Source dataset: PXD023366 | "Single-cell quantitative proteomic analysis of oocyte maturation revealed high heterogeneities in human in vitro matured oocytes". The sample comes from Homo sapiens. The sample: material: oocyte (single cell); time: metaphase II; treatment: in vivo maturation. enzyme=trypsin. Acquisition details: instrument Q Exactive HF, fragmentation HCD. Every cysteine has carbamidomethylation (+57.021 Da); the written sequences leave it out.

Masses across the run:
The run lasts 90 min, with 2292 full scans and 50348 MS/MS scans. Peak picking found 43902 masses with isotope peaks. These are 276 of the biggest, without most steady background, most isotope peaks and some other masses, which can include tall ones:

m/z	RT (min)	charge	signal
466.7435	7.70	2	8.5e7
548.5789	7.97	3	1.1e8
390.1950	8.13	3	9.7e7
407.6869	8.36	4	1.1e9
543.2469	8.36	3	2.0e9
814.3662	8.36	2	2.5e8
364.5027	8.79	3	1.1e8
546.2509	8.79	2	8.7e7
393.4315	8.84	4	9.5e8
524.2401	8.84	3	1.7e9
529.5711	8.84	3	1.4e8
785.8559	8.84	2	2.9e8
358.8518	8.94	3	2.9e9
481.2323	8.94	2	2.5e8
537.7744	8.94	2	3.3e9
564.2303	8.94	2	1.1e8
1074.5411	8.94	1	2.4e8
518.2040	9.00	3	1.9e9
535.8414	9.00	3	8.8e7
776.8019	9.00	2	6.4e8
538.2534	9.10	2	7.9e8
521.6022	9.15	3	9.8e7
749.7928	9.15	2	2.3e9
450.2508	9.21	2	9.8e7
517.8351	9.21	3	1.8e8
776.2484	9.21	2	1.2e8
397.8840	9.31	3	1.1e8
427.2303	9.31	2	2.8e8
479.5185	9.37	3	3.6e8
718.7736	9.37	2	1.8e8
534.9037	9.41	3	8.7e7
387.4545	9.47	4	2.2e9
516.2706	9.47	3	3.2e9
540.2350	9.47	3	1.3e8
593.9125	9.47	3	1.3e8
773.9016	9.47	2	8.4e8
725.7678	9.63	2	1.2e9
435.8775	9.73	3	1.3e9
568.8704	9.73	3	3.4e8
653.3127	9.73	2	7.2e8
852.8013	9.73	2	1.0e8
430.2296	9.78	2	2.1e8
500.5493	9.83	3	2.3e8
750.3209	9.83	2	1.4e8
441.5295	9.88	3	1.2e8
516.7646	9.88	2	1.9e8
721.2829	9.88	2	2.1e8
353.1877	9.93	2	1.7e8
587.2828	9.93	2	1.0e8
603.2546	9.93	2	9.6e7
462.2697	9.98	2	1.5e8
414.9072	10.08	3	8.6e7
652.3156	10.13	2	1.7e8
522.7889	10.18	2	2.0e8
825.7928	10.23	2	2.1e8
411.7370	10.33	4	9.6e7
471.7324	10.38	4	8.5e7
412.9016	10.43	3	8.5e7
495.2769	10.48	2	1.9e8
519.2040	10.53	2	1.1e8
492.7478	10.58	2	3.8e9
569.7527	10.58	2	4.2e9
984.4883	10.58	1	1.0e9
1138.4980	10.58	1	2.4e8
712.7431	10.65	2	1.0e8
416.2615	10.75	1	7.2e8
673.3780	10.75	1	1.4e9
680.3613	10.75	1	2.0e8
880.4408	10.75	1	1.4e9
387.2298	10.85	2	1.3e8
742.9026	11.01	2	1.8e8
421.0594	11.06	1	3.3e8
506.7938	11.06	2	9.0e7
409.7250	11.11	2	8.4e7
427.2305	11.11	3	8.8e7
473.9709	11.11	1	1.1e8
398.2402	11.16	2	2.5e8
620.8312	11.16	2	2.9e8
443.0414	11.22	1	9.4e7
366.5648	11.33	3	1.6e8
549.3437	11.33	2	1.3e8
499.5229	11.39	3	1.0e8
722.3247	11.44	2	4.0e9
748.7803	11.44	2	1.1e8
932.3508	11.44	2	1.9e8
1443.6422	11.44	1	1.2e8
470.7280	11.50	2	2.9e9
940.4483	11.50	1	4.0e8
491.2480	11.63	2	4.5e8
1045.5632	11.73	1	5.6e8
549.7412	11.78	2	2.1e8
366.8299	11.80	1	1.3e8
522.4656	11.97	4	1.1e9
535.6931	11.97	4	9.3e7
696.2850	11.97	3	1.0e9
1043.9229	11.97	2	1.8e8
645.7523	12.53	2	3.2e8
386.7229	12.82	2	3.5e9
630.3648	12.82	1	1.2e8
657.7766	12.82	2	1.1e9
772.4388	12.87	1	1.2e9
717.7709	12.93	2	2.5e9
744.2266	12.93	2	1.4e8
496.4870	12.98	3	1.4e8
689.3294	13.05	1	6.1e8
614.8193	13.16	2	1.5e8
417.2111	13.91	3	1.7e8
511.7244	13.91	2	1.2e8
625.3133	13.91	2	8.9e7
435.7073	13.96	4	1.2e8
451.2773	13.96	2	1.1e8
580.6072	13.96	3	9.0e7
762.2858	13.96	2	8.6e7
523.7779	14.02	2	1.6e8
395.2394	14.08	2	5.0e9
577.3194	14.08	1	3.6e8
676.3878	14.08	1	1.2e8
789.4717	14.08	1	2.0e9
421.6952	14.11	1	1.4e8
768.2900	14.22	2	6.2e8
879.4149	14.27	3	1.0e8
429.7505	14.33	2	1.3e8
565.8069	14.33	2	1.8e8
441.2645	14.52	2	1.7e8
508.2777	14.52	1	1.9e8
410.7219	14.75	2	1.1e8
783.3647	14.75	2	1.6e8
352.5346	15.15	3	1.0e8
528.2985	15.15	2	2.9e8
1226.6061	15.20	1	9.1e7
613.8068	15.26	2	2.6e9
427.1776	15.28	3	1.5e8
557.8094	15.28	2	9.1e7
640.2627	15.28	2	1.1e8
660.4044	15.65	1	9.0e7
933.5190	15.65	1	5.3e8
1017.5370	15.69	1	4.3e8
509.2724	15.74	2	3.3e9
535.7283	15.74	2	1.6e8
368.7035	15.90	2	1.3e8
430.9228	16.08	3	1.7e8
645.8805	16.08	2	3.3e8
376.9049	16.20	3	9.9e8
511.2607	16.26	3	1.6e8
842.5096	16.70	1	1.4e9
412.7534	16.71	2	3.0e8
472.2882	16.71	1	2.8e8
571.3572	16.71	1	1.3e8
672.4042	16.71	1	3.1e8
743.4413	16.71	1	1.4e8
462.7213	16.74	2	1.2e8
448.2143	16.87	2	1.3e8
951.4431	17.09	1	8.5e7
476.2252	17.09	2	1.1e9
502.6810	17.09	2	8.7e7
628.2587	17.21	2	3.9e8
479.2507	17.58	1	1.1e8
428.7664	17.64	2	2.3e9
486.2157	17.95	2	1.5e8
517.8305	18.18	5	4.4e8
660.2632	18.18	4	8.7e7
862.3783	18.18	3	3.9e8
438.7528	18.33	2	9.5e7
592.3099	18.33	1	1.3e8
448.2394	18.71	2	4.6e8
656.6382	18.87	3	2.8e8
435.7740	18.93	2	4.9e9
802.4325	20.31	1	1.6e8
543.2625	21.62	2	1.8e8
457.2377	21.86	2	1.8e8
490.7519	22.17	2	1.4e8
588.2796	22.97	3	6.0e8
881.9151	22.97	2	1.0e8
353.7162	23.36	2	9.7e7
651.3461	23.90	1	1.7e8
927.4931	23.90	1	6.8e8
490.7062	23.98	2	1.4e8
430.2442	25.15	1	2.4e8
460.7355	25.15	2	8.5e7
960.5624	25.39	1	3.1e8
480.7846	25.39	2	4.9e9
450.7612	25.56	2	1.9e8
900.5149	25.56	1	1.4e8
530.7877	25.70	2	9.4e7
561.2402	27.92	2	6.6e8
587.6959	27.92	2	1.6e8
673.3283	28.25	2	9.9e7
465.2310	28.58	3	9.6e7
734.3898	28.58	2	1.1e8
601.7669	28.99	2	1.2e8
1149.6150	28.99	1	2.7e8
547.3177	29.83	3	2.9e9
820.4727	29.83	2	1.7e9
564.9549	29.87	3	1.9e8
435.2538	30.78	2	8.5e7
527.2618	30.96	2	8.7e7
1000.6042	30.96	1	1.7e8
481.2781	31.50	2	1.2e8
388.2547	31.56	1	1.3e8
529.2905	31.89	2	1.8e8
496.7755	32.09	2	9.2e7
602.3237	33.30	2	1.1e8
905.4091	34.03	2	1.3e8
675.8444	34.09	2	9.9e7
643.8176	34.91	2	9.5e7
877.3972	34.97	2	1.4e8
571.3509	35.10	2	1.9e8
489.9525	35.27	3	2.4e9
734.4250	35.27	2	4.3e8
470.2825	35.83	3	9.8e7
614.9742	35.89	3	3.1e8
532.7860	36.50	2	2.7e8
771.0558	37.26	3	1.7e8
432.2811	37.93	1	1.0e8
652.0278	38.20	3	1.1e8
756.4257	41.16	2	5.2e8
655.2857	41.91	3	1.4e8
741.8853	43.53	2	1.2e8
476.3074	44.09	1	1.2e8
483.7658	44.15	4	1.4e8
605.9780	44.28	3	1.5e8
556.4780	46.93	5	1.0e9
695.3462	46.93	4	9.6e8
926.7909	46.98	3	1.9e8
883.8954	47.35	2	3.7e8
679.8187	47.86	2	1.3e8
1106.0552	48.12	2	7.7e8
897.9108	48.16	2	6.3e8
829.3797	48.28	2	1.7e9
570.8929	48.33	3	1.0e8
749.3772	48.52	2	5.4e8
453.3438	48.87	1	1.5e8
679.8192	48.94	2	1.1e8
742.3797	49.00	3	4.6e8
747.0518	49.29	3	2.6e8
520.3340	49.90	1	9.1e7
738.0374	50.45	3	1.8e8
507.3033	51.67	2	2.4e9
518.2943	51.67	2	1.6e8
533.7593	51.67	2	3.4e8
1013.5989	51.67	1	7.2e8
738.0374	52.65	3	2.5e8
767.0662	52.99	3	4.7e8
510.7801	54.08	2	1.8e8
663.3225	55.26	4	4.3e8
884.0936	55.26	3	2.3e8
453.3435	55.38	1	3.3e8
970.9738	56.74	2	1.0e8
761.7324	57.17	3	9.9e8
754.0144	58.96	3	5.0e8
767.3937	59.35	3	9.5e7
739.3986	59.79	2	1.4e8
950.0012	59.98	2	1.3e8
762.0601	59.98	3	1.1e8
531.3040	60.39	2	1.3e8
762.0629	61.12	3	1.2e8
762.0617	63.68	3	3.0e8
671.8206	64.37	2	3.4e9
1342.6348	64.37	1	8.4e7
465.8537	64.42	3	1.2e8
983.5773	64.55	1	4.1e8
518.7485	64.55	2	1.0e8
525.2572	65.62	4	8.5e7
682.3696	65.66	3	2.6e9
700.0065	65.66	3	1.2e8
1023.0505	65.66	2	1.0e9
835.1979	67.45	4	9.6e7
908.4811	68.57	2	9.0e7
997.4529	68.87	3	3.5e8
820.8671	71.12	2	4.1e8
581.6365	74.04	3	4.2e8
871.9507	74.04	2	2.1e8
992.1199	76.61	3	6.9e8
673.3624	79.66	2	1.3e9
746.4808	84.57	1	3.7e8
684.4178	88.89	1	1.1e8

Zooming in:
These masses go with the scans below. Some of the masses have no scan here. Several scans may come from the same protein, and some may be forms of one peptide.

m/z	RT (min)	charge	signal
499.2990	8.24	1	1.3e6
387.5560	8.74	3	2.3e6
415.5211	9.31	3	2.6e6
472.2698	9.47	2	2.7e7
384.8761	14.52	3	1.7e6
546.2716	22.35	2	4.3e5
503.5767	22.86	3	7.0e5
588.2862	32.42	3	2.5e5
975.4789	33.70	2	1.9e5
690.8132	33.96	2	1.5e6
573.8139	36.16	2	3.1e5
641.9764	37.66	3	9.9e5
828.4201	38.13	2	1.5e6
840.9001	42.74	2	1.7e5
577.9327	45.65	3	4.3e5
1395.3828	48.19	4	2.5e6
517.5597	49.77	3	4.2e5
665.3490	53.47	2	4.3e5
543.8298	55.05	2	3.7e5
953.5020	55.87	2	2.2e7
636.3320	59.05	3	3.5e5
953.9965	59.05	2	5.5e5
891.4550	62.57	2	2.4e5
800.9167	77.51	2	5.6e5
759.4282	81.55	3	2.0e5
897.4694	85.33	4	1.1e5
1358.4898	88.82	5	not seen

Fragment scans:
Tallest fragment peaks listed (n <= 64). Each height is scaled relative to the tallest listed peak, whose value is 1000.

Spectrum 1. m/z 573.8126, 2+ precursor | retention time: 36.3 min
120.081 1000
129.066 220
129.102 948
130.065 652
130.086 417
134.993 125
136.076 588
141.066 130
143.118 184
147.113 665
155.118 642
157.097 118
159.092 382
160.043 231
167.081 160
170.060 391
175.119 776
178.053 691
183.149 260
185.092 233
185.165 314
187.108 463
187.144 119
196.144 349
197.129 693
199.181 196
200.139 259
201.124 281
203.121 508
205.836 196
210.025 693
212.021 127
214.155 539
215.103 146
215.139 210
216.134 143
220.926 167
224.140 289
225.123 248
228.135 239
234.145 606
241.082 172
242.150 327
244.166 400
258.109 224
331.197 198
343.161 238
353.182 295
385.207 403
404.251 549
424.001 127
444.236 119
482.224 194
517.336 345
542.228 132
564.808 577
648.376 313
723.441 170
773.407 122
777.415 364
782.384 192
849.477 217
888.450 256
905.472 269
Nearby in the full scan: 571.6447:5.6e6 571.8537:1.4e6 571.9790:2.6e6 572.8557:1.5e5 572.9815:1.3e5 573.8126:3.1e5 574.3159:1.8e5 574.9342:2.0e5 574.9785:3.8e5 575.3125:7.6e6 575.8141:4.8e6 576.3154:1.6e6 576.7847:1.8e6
Matches: {"QLQEMLGLSK": 0.99}
Protein: Protein transport protein Sec23A (SEC23A, Q15436)
Peak assignments: y1-H2O 129.102, y1-NH3 130.086, y1 147.113, a2 214.155, y2-H2O 216.134, b2-H2O 224.140, b2-NH3 225.123, y2 234.145, b2 242.150, b3-NH3 353.182, y4 404.251, y8-H2O++ 444.236, b4-NH3 482.224, y5 517.336, precursor-H2O++ 564.808, y6 648.376, y7 777.415, b7-H2O 782.384, y8-NH3 888.450, y8 905.472

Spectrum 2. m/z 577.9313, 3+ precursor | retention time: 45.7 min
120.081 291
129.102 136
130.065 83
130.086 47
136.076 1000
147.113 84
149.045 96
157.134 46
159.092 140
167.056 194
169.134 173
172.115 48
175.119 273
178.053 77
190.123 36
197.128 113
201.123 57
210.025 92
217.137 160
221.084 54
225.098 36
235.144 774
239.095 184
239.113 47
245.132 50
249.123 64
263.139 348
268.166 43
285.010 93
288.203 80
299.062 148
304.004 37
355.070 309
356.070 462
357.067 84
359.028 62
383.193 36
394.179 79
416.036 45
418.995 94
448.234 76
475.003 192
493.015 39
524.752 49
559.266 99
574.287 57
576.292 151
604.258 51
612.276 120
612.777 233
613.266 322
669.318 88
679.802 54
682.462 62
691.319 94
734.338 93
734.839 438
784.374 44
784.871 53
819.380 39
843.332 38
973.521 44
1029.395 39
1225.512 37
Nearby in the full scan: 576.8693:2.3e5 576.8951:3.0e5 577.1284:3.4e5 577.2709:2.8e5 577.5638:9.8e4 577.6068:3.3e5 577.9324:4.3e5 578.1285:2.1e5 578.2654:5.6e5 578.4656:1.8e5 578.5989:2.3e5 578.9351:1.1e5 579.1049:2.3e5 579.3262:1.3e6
Matches: {"YVMLPVADQDQCIR plus an aluminium ion in place of three protons (+23.958 Da), site not determined": 0.90}
Protein: Haptoglobin (HP, P00738)
Peak assignments: immonium Y 136.076, int PV-CO 169.134, y1 175.119, int PV 197.128, a2 235.144, b2-H2O 245.132, b2 263.139, int PVA 268.166, y2 288.203, b3 394.179, y3 448.234, y4-NH3 559.266, y4 576.292, y10-H2O++ 604.258, y10++ 613.266, y5 691.319, y6 819.380, y8 1029.395, y10 1225.512

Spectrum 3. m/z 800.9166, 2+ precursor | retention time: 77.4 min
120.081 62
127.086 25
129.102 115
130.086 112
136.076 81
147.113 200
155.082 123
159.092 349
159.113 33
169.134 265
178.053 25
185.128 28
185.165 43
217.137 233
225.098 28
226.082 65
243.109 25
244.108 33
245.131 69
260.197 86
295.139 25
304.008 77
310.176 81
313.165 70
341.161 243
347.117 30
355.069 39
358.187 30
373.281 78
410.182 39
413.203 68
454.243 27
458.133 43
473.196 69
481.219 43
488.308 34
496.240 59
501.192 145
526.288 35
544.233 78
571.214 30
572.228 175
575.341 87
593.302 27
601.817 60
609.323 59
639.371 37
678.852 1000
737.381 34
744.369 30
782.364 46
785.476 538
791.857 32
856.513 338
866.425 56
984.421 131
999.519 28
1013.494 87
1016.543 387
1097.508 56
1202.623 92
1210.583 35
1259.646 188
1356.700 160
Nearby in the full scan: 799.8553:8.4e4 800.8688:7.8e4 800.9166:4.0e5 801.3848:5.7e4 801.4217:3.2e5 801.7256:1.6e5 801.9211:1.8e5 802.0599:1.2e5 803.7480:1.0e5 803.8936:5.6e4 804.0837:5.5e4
Matches: {"LMPGWCAPISDLLK": 0.99}
Protein: Cyclin-I2 (CCNI2, Q6ZMN8)
Peak assignments: int PG-CO 127.086, y1-H2O 129.102, y1-NH3 130.086, y1 147.113, int PG 155.082, immonium W 159.092, a2 217.137, int GW 244.108, b2 245.131, y2 260.197, int PGW 341.161, int WC 347.117, y3 373.281, int PISD 413.203, y4 488.308, int PGWC 501.192, int PISDL 526.288, int PGWCA 572.228, y5 575.341, y10-NH3++ 593.302, y10++ 601.817, int PISDLL 639.371, y12++ 678.852, y13++ 744.369, y7 785.476, y8 856.513, y9-NH3 999.519, y9 1016.543, y10 1202.623, y11 1259.646, y12 1356.700

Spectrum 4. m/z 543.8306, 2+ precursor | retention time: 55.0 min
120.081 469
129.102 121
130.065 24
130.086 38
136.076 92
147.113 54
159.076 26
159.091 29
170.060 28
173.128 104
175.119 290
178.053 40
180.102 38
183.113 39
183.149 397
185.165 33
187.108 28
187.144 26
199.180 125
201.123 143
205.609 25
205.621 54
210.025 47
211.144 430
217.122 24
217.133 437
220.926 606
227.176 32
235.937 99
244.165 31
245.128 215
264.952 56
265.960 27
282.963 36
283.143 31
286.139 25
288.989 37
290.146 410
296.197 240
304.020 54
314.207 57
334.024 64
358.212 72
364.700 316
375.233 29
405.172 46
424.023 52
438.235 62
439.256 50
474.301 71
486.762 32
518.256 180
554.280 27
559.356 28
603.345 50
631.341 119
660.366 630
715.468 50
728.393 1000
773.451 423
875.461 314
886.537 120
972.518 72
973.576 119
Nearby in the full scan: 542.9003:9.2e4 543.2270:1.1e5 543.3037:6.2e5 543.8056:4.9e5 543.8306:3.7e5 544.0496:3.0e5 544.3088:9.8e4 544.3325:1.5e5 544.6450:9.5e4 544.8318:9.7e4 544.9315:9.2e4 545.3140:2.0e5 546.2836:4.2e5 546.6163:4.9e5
Matches: {"LSIIGEVLSR": 0.99}
Protein: Mitofusin-1 (MFN1, Q8IWA4)
Peak assignments: a2 173.128, y1 175.119, b2-H2O 183.113, b2 201.123, int GEV 286.139, b3-H2O 296.197, b3 314.207, y3-NH3 358.212, y3 375.233, y4 474.301, y5 603.345, y6 660.366, y7 773.451, y8 886.537, y9 973.576
Probably co-isolated: LPFPIIDDR (2+, m/z 543.30): b2 211.144, y2 290.146, y3 405.172, y4 518.256, y5 631.341, y6 728.393, y7 875.461, y8 972.518

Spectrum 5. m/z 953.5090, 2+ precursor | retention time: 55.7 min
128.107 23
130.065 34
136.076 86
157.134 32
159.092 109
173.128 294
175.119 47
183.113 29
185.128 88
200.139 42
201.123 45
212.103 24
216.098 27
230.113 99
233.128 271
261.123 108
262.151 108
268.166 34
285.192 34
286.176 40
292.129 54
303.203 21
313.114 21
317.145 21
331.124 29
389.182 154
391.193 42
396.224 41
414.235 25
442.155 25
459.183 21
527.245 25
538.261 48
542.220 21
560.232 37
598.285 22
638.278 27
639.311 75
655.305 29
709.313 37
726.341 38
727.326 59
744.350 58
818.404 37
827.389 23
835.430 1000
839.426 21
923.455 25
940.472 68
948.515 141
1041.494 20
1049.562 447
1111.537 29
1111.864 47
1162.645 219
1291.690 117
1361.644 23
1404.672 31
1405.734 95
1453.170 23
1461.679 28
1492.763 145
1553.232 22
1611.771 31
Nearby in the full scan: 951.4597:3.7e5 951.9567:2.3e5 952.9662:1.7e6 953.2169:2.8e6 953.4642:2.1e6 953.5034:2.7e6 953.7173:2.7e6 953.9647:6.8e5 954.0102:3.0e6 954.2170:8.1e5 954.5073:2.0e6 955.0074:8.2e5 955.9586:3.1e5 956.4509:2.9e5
Matches: {"LATQSNEITIPVTFESR": 0.90}
Protein: Heat shock protein beta-1 (HSPB1, P04792)
Peak assignments: a2 157.134, int VT-CO 173.128, y1 175.119, int VT-H2O 183.113, b2 185.128, int VT 201.123, int TQ-H2O 212.103, int QS 216.098, int TQ 230.113, y2 262.151, b3-H2O 268.166, b3 286.176, int SNE-H2O 313.114, int TQS 317.145, int SNE 331.124, y3 391.193, b4-H2O 396.224, b4 414.235, int QSNE 459.183, y4 538.261, b6-NH3 598.285, y5 639.311, b7-H2O 726.341, b7-NH3 727.326, b7 744.350, y7-NH3 818.404, y7 835.430, b8-H2O 839.426, b9-H2O 940.472, y8 948.515, y9 1049.562, y10 1162.645, y11 1291.690, y12 1405.734, y13 1492.763

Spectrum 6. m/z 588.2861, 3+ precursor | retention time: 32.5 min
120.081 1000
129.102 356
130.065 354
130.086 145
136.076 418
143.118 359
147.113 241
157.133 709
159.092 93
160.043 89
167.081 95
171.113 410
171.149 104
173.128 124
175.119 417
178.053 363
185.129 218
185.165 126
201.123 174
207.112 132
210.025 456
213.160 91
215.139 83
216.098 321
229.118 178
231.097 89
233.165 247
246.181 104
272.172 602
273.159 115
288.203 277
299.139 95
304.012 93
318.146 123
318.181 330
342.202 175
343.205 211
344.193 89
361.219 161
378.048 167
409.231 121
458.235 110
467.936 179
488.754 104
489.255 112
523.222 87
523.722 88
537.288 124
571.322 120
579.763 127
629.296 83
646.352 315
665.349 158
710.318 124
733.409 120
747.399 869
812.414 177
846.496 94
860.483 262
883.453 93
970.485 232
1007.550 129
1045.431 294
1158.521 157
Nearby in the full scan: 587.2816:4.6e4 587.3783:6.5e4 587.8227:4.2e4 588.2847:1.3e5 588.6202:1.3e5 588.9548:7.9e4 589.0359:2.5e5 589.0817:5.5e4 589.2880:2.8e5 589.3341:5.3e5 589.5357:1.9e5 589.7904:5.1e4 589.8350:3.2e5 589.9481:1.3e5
Matches: {"VASFTVIGYDHDGEPR": 0.99}
Protein: E3 ubiquitin-protein ligase TRIM71 (TRIM71, Q2Q1W2)
Peak assignments: immonium F 120.081, immonium Y 136.076, a2 143.118, b2 171.113, y1 175.119, y2 272.172, y4 458.235, y9++ 523.222, y9++ isotope 523.722, y10++ 579.763, y11++ 629.296, y6 710.318, y9 1045.431, y10 1158.521

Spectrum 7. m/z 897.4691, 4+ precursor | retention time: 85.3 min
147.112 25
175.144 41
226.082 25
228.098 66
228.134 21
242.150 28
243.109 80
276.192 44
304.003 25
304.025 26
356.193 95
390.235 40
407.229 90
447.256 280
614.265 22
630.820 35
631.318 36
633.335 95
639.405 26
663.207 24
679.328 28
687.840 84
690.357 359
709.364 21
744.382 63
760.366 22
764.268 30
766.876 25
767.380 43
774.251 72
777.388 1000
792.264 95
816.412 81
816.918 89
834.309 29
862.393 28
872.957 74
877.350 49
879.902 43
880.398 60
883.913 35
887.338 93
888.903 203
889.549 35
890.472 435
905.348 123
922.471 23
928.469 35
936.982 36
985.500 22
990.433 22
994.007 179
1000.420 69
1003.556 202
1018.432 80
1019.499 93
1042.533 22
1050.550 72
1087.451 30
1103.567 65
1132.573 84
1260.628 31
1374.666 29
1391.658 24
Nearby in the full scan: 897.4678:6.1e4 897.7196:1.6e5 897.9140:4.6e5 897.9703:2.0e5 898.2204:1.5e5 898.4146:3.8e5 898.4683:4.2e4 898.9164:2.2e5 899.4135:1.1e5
Matches: {"DGLNSPNHAIIQNLINQLVDQSVPRPSCVPYK": 0.90}
Protein: Bone morphogenetic protein 15 (BMP15, O95972)
Peak assignments: y1 147.112, int IQN 356.193, y3 407.229, b12++ 630.820, b12++ isotope 631.318, b13-NH3++ 679.328, b13++ 687.840, y12++ 709.364, b14++ 744.382, y13++ 766.876, y13++ isotope 767.380, y14++ 816.412, y14++ isotope 816.918, y15++ 872.957, y16-NH3++ 928.469, y16++ 936.982, y17-NH3++ 985.500, y17++ 994.007, b10 1019.499, y18++ 1050.550, y9 1103.567, b11 1132.573, b12 1260.628, b13 1374.666

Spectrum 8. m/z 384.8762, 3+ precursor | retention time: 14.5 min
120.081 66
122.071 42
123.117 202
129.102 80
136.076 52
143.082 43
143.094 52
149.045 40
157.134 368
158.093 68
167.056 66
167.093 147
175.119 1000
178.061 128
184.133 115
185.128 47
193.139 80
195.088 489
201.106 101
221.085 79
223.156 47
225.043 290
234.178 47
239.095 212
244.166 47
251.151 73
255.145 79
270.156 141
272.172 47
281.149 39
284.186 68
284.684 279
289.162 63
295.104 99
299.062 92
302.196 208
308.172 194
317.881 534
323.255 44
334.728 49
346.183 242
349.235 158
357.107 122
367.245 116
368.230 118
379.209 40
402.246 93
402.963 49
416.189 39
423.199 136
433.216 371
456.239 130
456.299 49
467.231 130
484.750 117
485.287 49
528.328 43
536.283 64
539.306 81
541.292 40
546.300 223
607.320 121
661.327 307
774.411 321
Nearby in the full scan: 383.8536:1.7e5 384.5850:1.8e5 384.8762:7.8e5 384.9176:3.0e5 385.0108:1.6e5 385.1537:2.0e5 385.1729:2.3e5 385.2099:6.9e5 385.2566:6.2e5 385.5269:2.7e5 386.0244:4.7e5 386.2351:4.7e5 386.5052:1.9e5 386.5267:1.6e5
Matches: {"ALGHLDLSGNR": 0.99}
Protein: Leucine-rich alpha-2-glycoprotein (LRG1, P02750)
Peak assignments: a2 157.134, y1-NH3 158.093, y1 175.119, b2 185.128, y2 289.162, int LGH 308.172, y3 346.183, b4 379.209, y4-NH3 416.189, int GHLD 423.199, y4 433.216, y8++ 456.239, y9++ 484.750, y10++ 541.292, y5 546.300, b6 607.320, y6 661.327, y7 774.411

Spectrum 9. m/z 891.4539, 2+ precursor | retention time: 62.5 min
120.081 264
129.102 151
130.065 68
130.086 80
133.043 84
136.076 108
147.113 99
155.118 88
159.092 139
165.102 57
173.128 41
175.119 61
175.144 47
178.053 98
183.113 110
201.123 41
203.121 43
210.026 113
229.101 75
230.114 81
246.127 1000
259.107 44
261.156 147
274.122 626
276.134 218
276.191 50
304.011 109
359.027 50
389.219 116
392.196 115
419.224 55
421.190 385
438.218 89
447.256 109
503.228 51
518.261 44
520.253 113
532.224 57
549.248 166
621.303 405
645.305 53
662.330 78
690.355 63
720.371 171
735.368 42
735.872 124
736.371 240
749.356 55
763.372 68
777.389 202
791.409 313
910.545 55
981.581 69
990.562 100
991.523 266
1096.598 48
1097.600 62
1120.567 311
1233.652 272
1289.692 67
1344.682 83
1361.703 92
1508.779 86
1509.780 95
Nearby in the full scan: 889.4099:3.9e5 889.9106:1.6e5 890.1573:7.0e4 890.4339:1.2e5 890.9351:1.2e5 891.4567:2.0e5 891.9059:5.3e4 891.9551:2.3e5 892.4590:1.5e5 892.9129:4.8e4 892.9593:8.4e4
Matches: {"CLFQLETVAVTQMNK": 0.99}
Protein: Actin-like protein 8 (ACTL8, Q9H568)
Peak assignments: immonium F 120.081, y1-H2O 129.102, y1-NH3 130.086, a1 133.043, y1 147.113, int TV-CO 173.128, int TV-H2O 183.113, int TV 201.123, int TQ 230.114, a2 246.127, y2 261.156, b2 274.122, int FQ 276.134, int LFQ 389.219, y3 392.196, b3 421.190, y4-NH3 503.228, int FQLE 518.261, y4 520.253, b4-NH3 532.224, b4 549.248, y5 621.303, b5-NH3 645.305, b5 662.330, y6 720.371, y7 791.409, y9 991.523, y10 1120.567, y11 1233.652, y12-NH3 1344.682, y12 1361.703, y13 1508.779, y13 isotope 1509.780

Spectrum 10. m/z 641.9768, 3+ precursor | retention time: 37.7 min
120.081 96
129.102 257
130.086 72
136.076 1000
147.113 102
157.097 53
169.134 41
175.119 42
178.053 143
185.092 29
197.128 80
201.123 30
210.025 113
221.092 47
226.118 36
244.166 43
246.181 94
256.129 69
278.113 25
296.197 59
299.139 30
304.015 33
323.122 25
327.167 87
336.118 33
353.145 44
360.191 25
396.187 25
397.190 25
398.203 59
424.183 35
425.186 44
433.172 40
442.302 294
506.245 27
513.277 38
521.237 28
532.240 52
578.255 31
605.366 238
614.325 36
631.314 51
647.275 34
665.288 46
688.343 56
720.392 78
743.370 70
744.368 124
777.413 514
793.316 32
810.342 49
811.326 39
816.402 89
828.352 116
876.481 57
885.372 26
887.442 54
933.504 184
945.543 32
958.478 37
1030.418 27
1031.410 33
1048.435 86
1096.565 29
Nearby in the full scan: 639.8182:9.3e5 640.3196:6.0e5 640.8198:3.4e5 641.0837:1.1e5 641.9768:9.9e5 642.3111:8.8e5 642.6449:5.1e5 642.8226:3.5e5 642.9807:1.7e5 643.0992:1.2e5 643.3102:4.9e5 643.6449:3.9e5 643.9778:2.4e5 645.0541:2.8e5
Matches: {"DKNYGSYYGVGDYPVVK": 0.99}
Protein: Zona pellucida sperm-binding protein 4 (ZP4, Q12836)
Peak assignments: y1-H2O 129.102, y1-NH3 130.086, immonium Y 136.076, y1 147.113, int GV 157.097, int PV-CO 169.134, int PV 197.128, int YG 221.092, b2-H2O 226.118, y2 246.181, int NY 278.113, int PVV 296.197, int GDY 336.118, int YPV 360.191, int GDYP 433.172, y4 442.302, b4 521.237, b5 578.255, y5 605.366, b6-H2O 647.275, b6 665.288, y6 720.392, y7 777.413, b7-H2O 810.342, b7-NH3 811.326, b7 828.352, y8 876.481, y9 933.504, b9-H2O 1030.418, b9-NH3 1031.410, b9 1048.435, y10 1096.565

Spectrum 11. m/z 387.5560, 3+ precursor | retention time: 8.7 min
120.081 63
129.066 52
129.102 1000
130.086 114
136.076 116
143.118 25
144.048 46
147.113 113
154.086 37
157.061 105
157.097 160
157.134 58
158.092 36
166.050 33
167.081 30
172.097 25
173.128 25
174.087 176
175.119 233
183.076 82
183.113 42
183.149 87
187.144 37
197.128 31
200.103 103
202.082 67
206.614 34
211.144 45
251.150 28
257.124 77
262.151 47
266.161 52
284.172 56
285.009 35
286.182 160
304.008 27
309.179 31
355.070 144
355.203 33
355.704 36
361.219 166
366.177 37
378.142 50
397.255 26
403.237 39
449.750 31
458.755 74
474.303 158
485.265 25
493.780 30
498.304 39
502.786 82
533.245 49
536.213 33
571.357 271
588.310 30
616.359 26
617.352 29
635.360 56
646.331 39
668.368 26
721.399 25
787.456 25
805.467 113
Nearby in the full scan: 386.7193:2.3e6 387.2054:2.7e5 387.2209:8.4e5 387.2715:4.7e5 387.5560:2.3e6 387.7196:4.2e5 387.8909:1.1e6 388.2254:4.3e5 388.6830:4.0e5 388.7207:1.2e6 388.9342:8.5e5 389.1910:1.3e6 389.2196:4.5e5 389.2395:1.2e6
Matches: {"GVAQGLHTLHK": 0.99}
Protein: Serine/threonine-protein kinase 31 (STK31, Q9BXU1)
Peak assignments: a2 129.102, y1-NH3 130.086, y1 147.113, b2 157.097, int AQG 257.124, y2-H2O 266.161, y2 284.172, y5-H2O++ 309.179, y3 397.255, y7++ 403.237, y8-NH3++ 458.755, y9-H2O++ 493.780, y4 498.304, y9++ 502.786, y5-H2O 617.352, y5 635.360, b7-NH3 646.331, y7-H2O 787.456, y7 805.467

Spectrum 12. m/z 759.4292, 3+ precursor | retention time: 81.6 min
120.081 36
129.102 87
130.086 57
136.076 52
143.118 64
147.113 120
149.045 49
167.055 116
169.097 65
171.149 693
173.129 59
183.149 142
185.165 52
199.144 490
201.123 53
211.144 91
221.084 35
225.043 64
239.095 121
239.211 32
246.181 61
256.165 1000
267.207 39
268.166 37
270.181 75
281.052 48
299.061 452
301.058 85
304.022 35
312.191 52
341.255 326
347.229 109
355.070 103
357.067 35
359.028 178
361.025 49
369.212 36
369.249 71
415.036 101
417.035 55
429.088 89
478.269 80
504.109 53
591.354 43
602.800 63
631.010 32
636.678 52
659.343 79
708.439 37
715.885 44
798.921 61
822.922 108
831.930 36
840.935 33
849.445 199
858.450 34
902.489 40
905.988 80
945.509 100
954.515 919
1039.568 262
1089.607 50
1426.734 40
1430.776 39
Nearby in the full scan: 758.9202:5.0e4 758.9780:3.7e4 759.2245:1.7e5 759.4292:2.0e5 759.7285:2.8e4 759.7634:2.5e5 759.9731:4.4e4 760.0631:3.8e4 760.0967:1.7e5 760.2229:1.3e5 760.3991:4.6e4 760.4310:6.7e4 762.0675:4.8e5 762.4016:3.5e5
Matches: unassigned

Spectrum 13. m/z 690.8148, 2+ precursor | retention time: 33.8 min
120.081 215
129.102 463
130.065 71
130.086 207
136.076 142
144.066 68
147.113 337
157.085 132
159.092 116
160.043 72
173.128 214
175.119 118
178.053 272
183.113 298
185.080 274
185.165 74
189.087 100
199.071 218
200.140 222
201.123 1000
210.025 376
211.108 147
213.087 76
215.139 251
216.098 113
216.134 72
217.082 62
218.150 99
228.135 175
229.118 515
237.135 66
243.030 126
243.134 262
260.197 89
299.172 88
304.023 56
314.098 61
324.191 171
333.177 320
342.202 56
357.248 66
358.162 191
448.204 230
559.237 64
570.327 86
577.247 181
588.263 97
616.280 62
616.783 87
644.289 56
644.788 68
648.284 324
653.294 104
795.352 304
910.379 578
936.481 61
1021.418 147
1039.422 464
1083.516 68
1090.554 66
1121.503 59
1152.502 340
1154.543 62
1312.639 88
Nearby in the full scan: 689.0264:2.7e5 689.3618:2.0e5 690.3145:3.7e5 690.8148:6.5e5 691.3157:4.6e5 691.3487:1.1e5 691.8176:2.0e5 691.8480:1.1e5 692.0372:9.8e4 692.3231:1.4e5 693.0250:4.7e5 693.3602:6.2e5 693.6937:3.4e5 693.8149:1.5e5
Matches: {"EVLEDFAEDGEK": 0.99}
Protein: Dynamin-like GTPase OPA1, mitochondrial (OPA1, O60313)
Peak assignments: immonium F 120.081, y1-H2O 129.102, y1-NH3 130.086, y1 147.113, a2 201.123, b2-H2O 211.108, int LE-CO 215.139, b2 229.118, int LE 243.134, b3-H2O 324.191, y3 333.177, b3 342.202, int LED 358.162, y4 448.204, y5-H2O 559.237, y5 577.247, y6 648.284, y7 795.352, y8 910.379, y9-H2O 1021.418, y9 1039.422, y10 1152.502

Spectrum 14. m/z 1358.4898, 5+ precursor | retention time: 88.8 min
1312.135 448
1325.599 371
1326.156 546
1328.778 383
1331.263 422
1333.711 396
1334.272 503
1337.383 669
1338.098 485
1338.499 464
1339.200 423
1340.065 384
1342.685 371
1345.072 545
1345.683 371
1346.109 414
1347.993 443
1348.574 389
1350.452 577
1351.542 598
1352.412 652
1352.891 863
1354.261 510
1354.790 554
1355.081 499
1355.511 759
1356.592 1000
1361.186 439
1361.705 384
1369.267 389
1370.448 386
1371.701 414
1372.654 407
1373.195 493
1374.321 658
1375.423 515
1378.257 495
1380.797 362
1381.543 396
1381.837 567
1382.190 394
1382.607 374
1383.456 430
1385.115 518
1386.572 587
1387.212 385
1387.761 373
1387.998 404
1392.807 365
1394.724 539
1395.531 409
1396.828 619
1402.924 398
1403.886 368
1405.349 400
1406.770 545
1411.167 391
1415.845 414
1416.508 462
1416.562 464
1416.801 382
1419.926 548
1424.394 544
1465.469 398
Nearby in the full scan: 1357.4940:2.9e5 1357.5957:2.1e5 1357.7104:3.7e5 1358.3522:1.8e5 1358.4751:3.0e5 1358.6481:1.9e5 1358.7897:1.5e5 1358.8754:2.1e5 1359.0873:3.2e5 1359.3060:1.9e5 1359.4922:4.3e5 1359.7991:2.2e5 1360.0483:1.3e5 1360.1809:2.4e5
Matches: no reliable match

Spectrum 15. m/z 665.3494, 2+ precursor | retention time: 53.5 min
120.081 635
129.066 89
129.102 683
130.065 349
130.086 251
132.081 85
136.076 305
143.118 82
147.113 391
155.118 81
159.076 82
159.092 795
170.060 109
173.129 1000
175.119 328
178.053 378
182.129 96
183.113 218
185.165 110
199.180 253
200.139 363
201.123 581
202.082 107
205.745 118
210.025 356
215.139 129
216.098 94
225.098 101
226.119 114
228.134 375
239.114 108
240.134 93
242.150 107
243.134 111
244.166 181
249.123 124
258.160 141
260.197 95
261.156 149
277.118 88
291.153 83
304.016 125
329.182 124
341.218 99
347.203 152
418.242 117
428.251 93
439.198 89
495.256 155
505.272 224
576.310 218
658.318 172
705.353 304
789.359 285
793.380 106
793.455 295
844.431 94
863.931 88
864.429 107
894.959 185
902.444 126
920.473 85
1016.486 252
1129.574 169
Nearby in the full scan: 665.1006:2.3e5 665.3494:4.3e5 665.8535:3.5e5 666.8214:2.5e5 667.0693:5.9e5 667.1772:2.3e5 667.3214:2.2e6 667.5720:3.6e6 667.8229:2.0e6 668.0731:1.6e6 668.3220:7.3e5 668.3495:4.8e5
Matches: {"TVINIMYSFNK": 0.99}
Protein: Mitochondrial outer membrane protein SLC25A46 (SLC25A46, Q96AG3)
Peak assignments: immonium F 120.081, y1-H2O 129.102, y1-NH3 130.086, immonium Y 136.076, y1 147.113, a2 173.129, b2-H2O 183.113, b2 201.123, y2 261.156, int INI 341.218, b4 428.251, y4 495.256, y5 658.318, y6 789.359, y7 902.444, y8 1016.486, y9 1129.574

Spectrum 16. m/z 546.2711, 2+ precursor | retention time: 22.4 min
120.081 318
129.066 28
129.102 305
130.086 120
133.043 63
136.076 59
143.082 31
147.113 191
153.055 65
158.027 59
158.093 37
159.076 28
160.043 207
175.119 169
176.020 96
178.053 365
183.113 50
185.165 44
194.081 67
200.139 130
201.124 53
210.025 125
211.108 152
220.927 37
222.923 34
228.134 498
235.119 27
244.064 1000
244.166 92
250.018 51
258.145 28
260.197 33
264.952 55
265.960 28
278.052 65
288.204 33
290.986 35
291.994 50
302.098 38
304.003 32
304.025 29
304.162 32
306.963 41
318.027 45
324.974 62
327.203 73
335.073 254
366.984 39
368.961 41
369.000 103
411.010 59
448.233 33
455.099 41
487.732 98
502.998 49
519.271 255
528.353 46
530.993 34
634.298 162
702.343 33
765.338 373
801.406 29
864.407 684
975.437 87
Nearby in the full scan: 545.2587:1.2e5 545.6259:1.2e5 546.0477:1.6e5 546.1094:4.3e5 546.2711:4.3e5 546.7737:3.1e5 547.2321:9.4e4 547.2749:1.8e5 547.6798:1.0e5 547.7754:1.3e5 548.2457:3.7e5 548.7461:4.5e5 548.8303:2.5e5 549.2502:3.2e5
Matches: {"VQVMDACLR": 0.99}
Protein: RING-box protein 2 (RNF7, Q9UBF6)
Peak assignments: immonium C(cam) 133.043, y1-NH3 158.093, y1 175.119, a2 200.139, b2-NH3 211.108, b2 228.134, y2 288.204, b3 327.203, y3 448.233, y8-H2O++ 487.732, y4 519.271, y5 634.298, y6 765.338, y7 864.407, y8-NH3 975.437

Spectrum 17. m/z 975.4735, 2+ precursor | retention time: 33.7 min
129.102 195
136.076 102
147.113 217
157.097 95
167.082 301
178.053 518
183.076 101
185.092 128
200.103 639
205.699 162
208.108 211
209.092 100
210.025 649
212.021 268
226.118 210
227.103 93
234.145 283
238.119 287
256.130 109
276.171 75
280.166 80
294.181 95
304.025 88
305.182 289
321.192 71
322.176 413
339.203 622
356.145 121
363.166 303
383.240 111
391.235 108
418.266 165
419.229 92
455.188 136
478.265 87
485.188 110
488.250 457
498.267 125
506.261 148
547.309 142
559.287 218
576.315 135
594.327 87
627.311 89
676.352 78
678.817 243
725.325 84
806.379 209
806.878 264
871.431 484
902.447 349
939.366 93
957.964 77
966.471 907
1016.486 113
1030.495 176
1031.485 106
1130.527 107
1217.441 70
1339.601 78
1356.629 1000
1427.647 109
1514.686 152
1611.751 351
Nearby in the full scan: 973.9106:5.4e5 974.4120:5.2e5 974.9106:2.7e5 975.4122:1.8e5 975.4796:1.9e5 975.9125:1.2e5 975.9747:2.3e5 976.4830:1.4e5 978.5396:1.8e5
Matches: {"QPLPSAPENNPEEELASK": 0.99}
Protein: Aurora kinase A (AURKA, O14965)
Peak assignments: y1-H2O 129.102, y1 147.113, int PS-CO 157.097, int PS-H2O 167.082, int PS 185.092, b2-H2O 208.108, b2-NH3 209.092, b2 226.118, int PE 227.103, y2 234.145, int PSA-H2O 238.119, int PSA 256.130, y3 305.182, b3-H2O 321.192, b3-NH3 322.176, b3 339.203, int PEE 356.145, y4 418.266, b4-NH3 419.229, int PENN 455.188, int PEEE 485.188, b5-NH3 506.261, y5 547.309, b6-H2O 576.315, b6 594.327, y6 676.352, y12++ 678.817, y15++ 806.379, y15++ isotope 806.878, y8 902.447, precursor-H2O++ 966.471, y9 1016.486, b10-H2O 1030.495, b10-NH3 1031.485, y10 1130.527, y12-NH3 1339.601, y12 1356.629, y14 1514.686, y15 1611.751

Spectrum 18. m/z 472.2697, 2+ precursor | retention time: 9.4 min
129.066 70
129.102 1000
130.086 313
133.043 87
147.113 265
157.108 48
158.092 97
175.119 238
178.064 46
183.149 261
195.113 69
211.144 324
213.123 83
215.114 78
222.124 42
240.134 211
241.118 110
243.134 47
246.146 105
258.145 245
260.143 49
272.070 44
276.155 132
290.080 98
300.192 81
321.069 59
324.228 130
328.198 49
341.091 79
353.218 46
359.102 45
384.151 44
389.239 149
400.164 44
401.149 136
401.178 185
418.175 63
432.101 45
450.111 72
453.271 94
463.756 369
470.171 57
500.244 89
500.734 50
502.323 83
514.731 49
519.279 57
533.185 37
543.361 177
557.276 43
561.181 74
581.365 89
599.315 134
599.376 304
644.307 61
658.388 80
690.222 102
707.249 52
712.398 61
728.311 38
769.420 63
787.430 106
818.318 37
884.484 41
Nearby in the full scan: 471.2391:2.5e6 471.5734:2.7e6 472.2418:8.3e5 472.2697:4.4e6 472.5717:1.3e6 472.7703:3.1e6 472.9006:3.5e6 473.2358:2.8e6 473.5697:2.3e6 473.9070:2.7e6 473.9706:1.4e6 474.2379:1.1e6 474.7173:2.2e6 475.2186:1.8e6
Matches: {"REDVVLGR": 0.99}
Protein: T-cell leukemia/lymphoma protein 1A (TCL1A, P56279)
Peak assignments: y1-H2O 157.108, y1-NH3 158.092, y1 175.119, y2-NH3 215.114, y3-NH3 328.198, b3-NH3 384.151, b3 401.178, precursor-NH3++ 463.756, b4 500.244, y5 543.361, b5 599.315, y6 658.388, b6 712.398, b7 769.420, y7 787.430

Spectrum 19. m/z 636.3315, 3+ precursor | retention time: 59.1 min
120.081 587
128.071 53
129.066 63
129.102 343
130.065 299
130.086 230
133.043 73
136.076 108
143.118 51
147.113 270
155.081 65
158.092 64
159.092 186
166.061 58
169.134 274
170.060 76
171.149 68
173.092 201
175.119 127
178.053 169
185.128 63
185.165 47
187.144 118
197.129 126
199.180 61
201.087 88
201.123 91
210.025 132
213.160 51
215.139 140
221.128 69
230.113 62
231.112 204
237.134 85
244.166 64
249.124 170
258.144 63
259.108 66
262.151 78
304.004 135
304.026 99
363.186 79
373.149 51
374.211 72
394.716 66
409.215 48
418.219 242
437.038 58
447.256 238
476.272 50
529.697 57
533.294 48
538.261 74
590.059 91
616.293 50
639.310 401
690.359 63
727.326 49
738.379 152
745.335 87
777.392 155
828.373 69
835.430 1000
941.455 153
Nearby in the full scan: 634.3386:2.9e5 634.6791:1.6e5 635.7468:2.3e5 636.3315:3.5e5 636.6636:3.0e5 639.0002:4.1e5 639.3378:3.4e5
Relative to scan 5, the neutral mass is about 0.97 Da heavier. The peaks in common include scan 5's b2, y1, y2, y4, y5 and y7. Moved by the same mass: scan 5's b7 to 745.335.
Matches: {"LATQSN(+0.98)EITIPVTFESR": 0.90, "LATQ(+0.98)SNEITIPVTFESR": 0.10}
The site of the modification is ambiguous.
Protein: Heat shock protein beta-1 (HSPB1, P04792)
Peak assignments for the leading candidate: immonium F 120.081, y1-NH3 158.092, y1 175.119, b2 185.128, y2 262.151, y7-H2O++ 409.215, y7++ 418.219, y4 538.261, b6 616.293, y5 639.310, b7-H2O 727.326, y6 738.379, b7 745.335, y7 835.430, b9-H2O 941.455

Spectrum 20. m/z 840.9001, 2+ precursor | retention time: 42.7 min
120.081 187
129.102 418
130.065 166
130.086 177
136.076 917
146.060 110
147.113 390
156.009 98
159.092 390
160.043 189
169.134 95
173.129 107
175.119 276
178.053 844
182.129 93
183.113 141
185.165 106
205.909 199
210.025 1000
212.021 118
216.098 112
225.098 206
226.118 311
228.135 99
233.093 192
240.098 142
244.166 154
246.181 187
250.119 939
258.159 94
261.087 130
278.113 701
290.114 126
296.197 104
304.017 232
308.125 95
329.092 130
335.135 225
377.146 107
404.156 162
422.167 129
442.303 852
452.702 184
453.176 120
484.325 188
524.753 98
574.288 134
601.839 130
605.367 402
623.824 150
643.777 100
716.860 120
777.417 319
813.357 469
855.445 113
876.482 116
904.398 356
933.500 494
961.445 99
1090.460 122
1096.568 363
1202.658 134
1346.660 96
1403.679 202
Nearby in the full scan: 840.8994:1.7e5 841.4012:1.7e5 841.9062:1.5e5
Against scan 10, this peptide measures about 243.12 Da lighter. Shared peaks include that scan's y1, y2, y4, y5, y7, y8, y9 and y10. Moved by the same mass: that scan's b4 to 278.113 (b2 here), b5 to 335.135 (b3 here), b6 to 422.167 (b4 here).
Matches: {"NYGSYYGVGDYPVVK": 0.99}
Protein: Zona pellucida sperm-binding protein 4 (ZP4, Q12836)
Peak assignments: y1-H2O 129.102, y1-NH3 130.086, immonium Y 136.076, y1 147.113, y2 246.181, a2 250.119, b2-NH3 261.087, b2 278.113, int YGS-H2O 290.114, int PVV 296.197, int YGS 308.125, b3 335.135, b4-H2O 404.156, b4 422.167, y4 442.303, y5 605.367, y7 777.417, y8 876.482, y9 933.500, y10 1096.568, y12 1346.660, y13 1403.679

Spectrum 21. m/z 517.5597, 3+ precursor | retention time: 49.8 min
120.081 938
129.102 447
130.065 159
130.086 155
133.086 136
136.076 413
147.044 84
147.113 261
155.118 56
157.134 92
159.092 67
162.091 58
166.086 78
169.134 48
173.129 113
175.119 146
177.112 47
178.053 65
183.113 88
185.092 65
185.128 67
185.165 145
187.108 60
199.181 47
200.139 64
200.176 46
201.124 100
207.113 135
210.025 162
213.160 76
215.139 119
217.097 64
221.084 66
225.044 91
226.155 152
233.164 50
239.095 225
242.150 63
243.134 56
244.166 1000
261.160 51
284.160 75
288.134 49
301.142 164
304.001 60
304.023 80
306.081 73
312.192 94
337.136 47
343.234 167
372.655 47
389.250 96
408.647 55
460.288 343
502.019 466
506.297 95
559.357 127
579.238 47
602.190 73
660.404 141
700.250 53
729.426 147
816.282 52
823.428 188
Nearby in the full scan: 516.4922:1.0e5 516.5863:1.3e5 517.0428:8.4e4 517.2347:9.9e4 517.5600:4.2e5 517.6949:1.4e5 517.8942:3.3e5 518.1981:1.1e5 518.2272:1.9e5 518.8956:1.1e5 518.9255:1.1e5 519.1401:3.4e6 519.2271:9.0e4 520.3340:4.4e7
Matches: unidentified

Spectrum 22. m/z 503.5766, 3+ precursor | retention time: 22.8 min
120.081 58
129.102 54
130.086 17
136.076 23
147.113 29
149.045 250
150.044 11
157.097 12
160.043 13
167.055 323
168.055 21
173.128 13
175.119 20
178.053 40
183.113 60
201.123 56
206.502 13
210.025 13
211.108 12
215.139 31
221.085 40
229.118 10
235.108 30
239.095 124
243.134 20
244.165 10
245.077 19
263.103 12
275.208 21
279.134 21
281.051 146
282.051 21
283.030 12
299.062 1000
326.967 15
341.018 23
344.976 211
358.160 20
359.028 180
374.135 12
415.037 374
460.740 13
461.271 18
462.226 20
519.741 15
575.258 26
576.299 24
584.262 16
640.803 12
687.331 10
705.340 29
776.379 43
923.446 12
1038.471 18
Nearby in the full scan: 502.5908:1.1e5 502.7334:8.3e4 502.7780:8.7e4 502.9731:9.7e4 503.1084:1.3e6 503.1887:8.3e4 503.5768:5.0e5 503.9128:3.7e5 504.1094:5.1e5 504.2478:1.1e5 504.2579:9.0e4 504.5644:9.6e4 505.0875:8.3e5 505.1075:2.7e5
Against scan 13, the neutral mass is about 128.09 Da heavier. The peaks in common include that scan's b2 and y1. Shifted by that mass: that scan's y3 to 461.271 (y4 here), y4 to 576.299 (y5 here), y5 to 705.340 (y6 here), y6 to 776.379 (y7 here), y7 to 923.446 (y8 here).
Matches: {"EVLEDFAEDGEKK": 0.90}
Protein: Dynamin-like GTPase OPA1, mitochondrial (OPA1, O60313)
Peak assignments: immonium F 120.081, y1-H2O 129.102, y1-NH3 130.086, y1 147.113, a2 201.123, b2-H2O 211.108, b2 229.118, y2 275.208, y4 461.271, y8++ 462.226, y9++ 519.741, y10-H2O++ 575.258, y5 576.299, y10++ 584.262, y11++ 640.803, y6-H2O 687.331, y6 705.340, y7 776.379, y8 923.446, y9 1038.471

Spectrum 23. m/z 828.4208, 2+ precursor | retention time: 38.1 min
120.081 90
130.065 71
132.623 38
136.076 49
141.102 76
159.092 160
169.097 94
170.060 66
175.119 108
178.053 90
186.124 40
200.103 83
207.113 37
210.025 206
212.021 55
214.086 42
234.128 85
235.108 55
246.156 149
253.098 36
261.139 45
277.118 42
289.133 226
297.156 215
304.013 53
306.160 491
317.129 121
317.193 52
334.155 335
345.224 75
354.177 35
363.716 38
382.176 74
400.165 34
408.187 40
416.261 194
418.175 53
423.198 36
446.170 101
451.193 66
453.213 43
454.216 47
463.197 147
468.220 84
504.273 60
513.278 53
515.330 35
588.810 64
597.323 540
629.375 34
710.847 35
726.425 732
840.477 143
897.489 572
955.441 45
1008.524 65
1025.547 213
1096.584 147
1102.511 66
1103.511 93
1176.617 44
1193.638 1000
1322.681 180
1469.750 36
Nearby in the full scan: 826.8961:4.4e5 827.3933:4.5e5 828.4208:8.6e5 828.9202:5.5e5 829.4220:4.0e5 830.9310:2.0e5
Matches: {"WFEPAQGNPNVAVAR": 0.99}
Protein: Sperm-egg fusion protein Juno (IZUMO1R, A6ND01)
Peak assignments: immonium F 120.081, int PA-CO 141.102, immonium W 159.092, int PA 169.097, y1 175.119, int AQ 200.103, y2 246.156, int FE 277.118, int PAQ 297.156, a2 306.160, b2 334.155, y3 345.224, int PAQG 354.177, y7++ 363.716, y4 416.261, b3 463.197, int PAQGN 468.220, y10++ 513.278, y5 515.330, y12-NH3++ 588.810, y12++ 597.323, y6 629.375, y7 726.425, y9 897.489, y10-NH3 1008.524, y10 1025.547, y11 1096.584, y12-NH3 1176.617, y12 1193.638, y13 1322.681, y14 1469.750

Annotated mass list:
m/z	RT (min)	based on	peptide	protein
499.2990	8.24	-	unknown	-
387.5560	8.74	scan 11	GVAQGLHTLHK	STK31
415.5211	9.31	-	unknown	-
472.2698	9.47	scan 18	REDVVLGR	TCL1A
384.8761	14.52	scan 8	ALGHLDLSGNR	LRG1
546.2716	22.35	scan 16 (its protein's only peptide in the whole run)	VQVMDACLR	RNF7 (rests on one peptide)
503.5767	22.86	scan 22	EVLEDFAEDGEKK	OPA1
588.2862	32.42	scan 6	VASFTVIGYDHDGEPR	TRIM71
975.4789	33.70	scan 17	QPLPSAPENNPEEELASK	AURKA
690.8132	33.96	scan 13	EVLEDFAEDGEK	OPA1
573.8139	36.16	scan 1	QLQEMLGLSK	SEC23A
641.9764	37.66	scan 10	DKNYGSYYGVGDYPVVK	ZP4
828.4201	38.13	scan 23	WFEPAQGNPNVAVAR	IZUMO1R
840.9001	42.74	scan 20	NYGSYYGVGDYPVVK	ZP4
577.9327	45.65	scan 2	YVMLPVADQDQCIR + an aluminium ion in place of three protons (+23.958 Da) (site open)	HP
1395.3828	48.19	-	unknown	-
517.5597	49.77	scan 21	unknown	-
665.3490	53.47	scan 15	TVINIMYSFNK	SLC25A46
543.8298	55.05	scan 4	LSIIGEVLSR	MFN1
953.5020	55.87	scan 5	LATQSNEITIPVTFESR	HSPB1
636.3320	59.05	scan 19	LATQSN(+0.98)EITIPVTFESR (site uncertain)	HSPB1
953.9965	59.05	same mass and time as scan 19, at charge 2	LATQSN(+0.98)EITIPVTFESR (site uncertain)	HSPB1
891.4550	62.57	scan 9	CLFQLETVAVTQMNK	ACTL8
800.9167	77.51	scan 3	LMPGWCAPISDLLK	CCNI2
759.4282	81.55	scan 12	unknown	-
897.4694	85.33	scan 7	DGLNSPNHAIIQNLINQLVDQSVPRPSCVPYK	BMP15
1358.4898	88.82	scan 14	unknown	-

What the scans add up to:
- Scans 10 and 20: 2 peptides of Zona pellucida sperm-binding protein 4 (ZP4, Q12836). These scans cover residues 324-340 of its 540 residues.
- Scans 13 and 22: 2 peptides of Dynamin-like GTPase OPA1, mitochondrial (OPA1, O60313). These scans cover residues 912-924 of its 960 residues.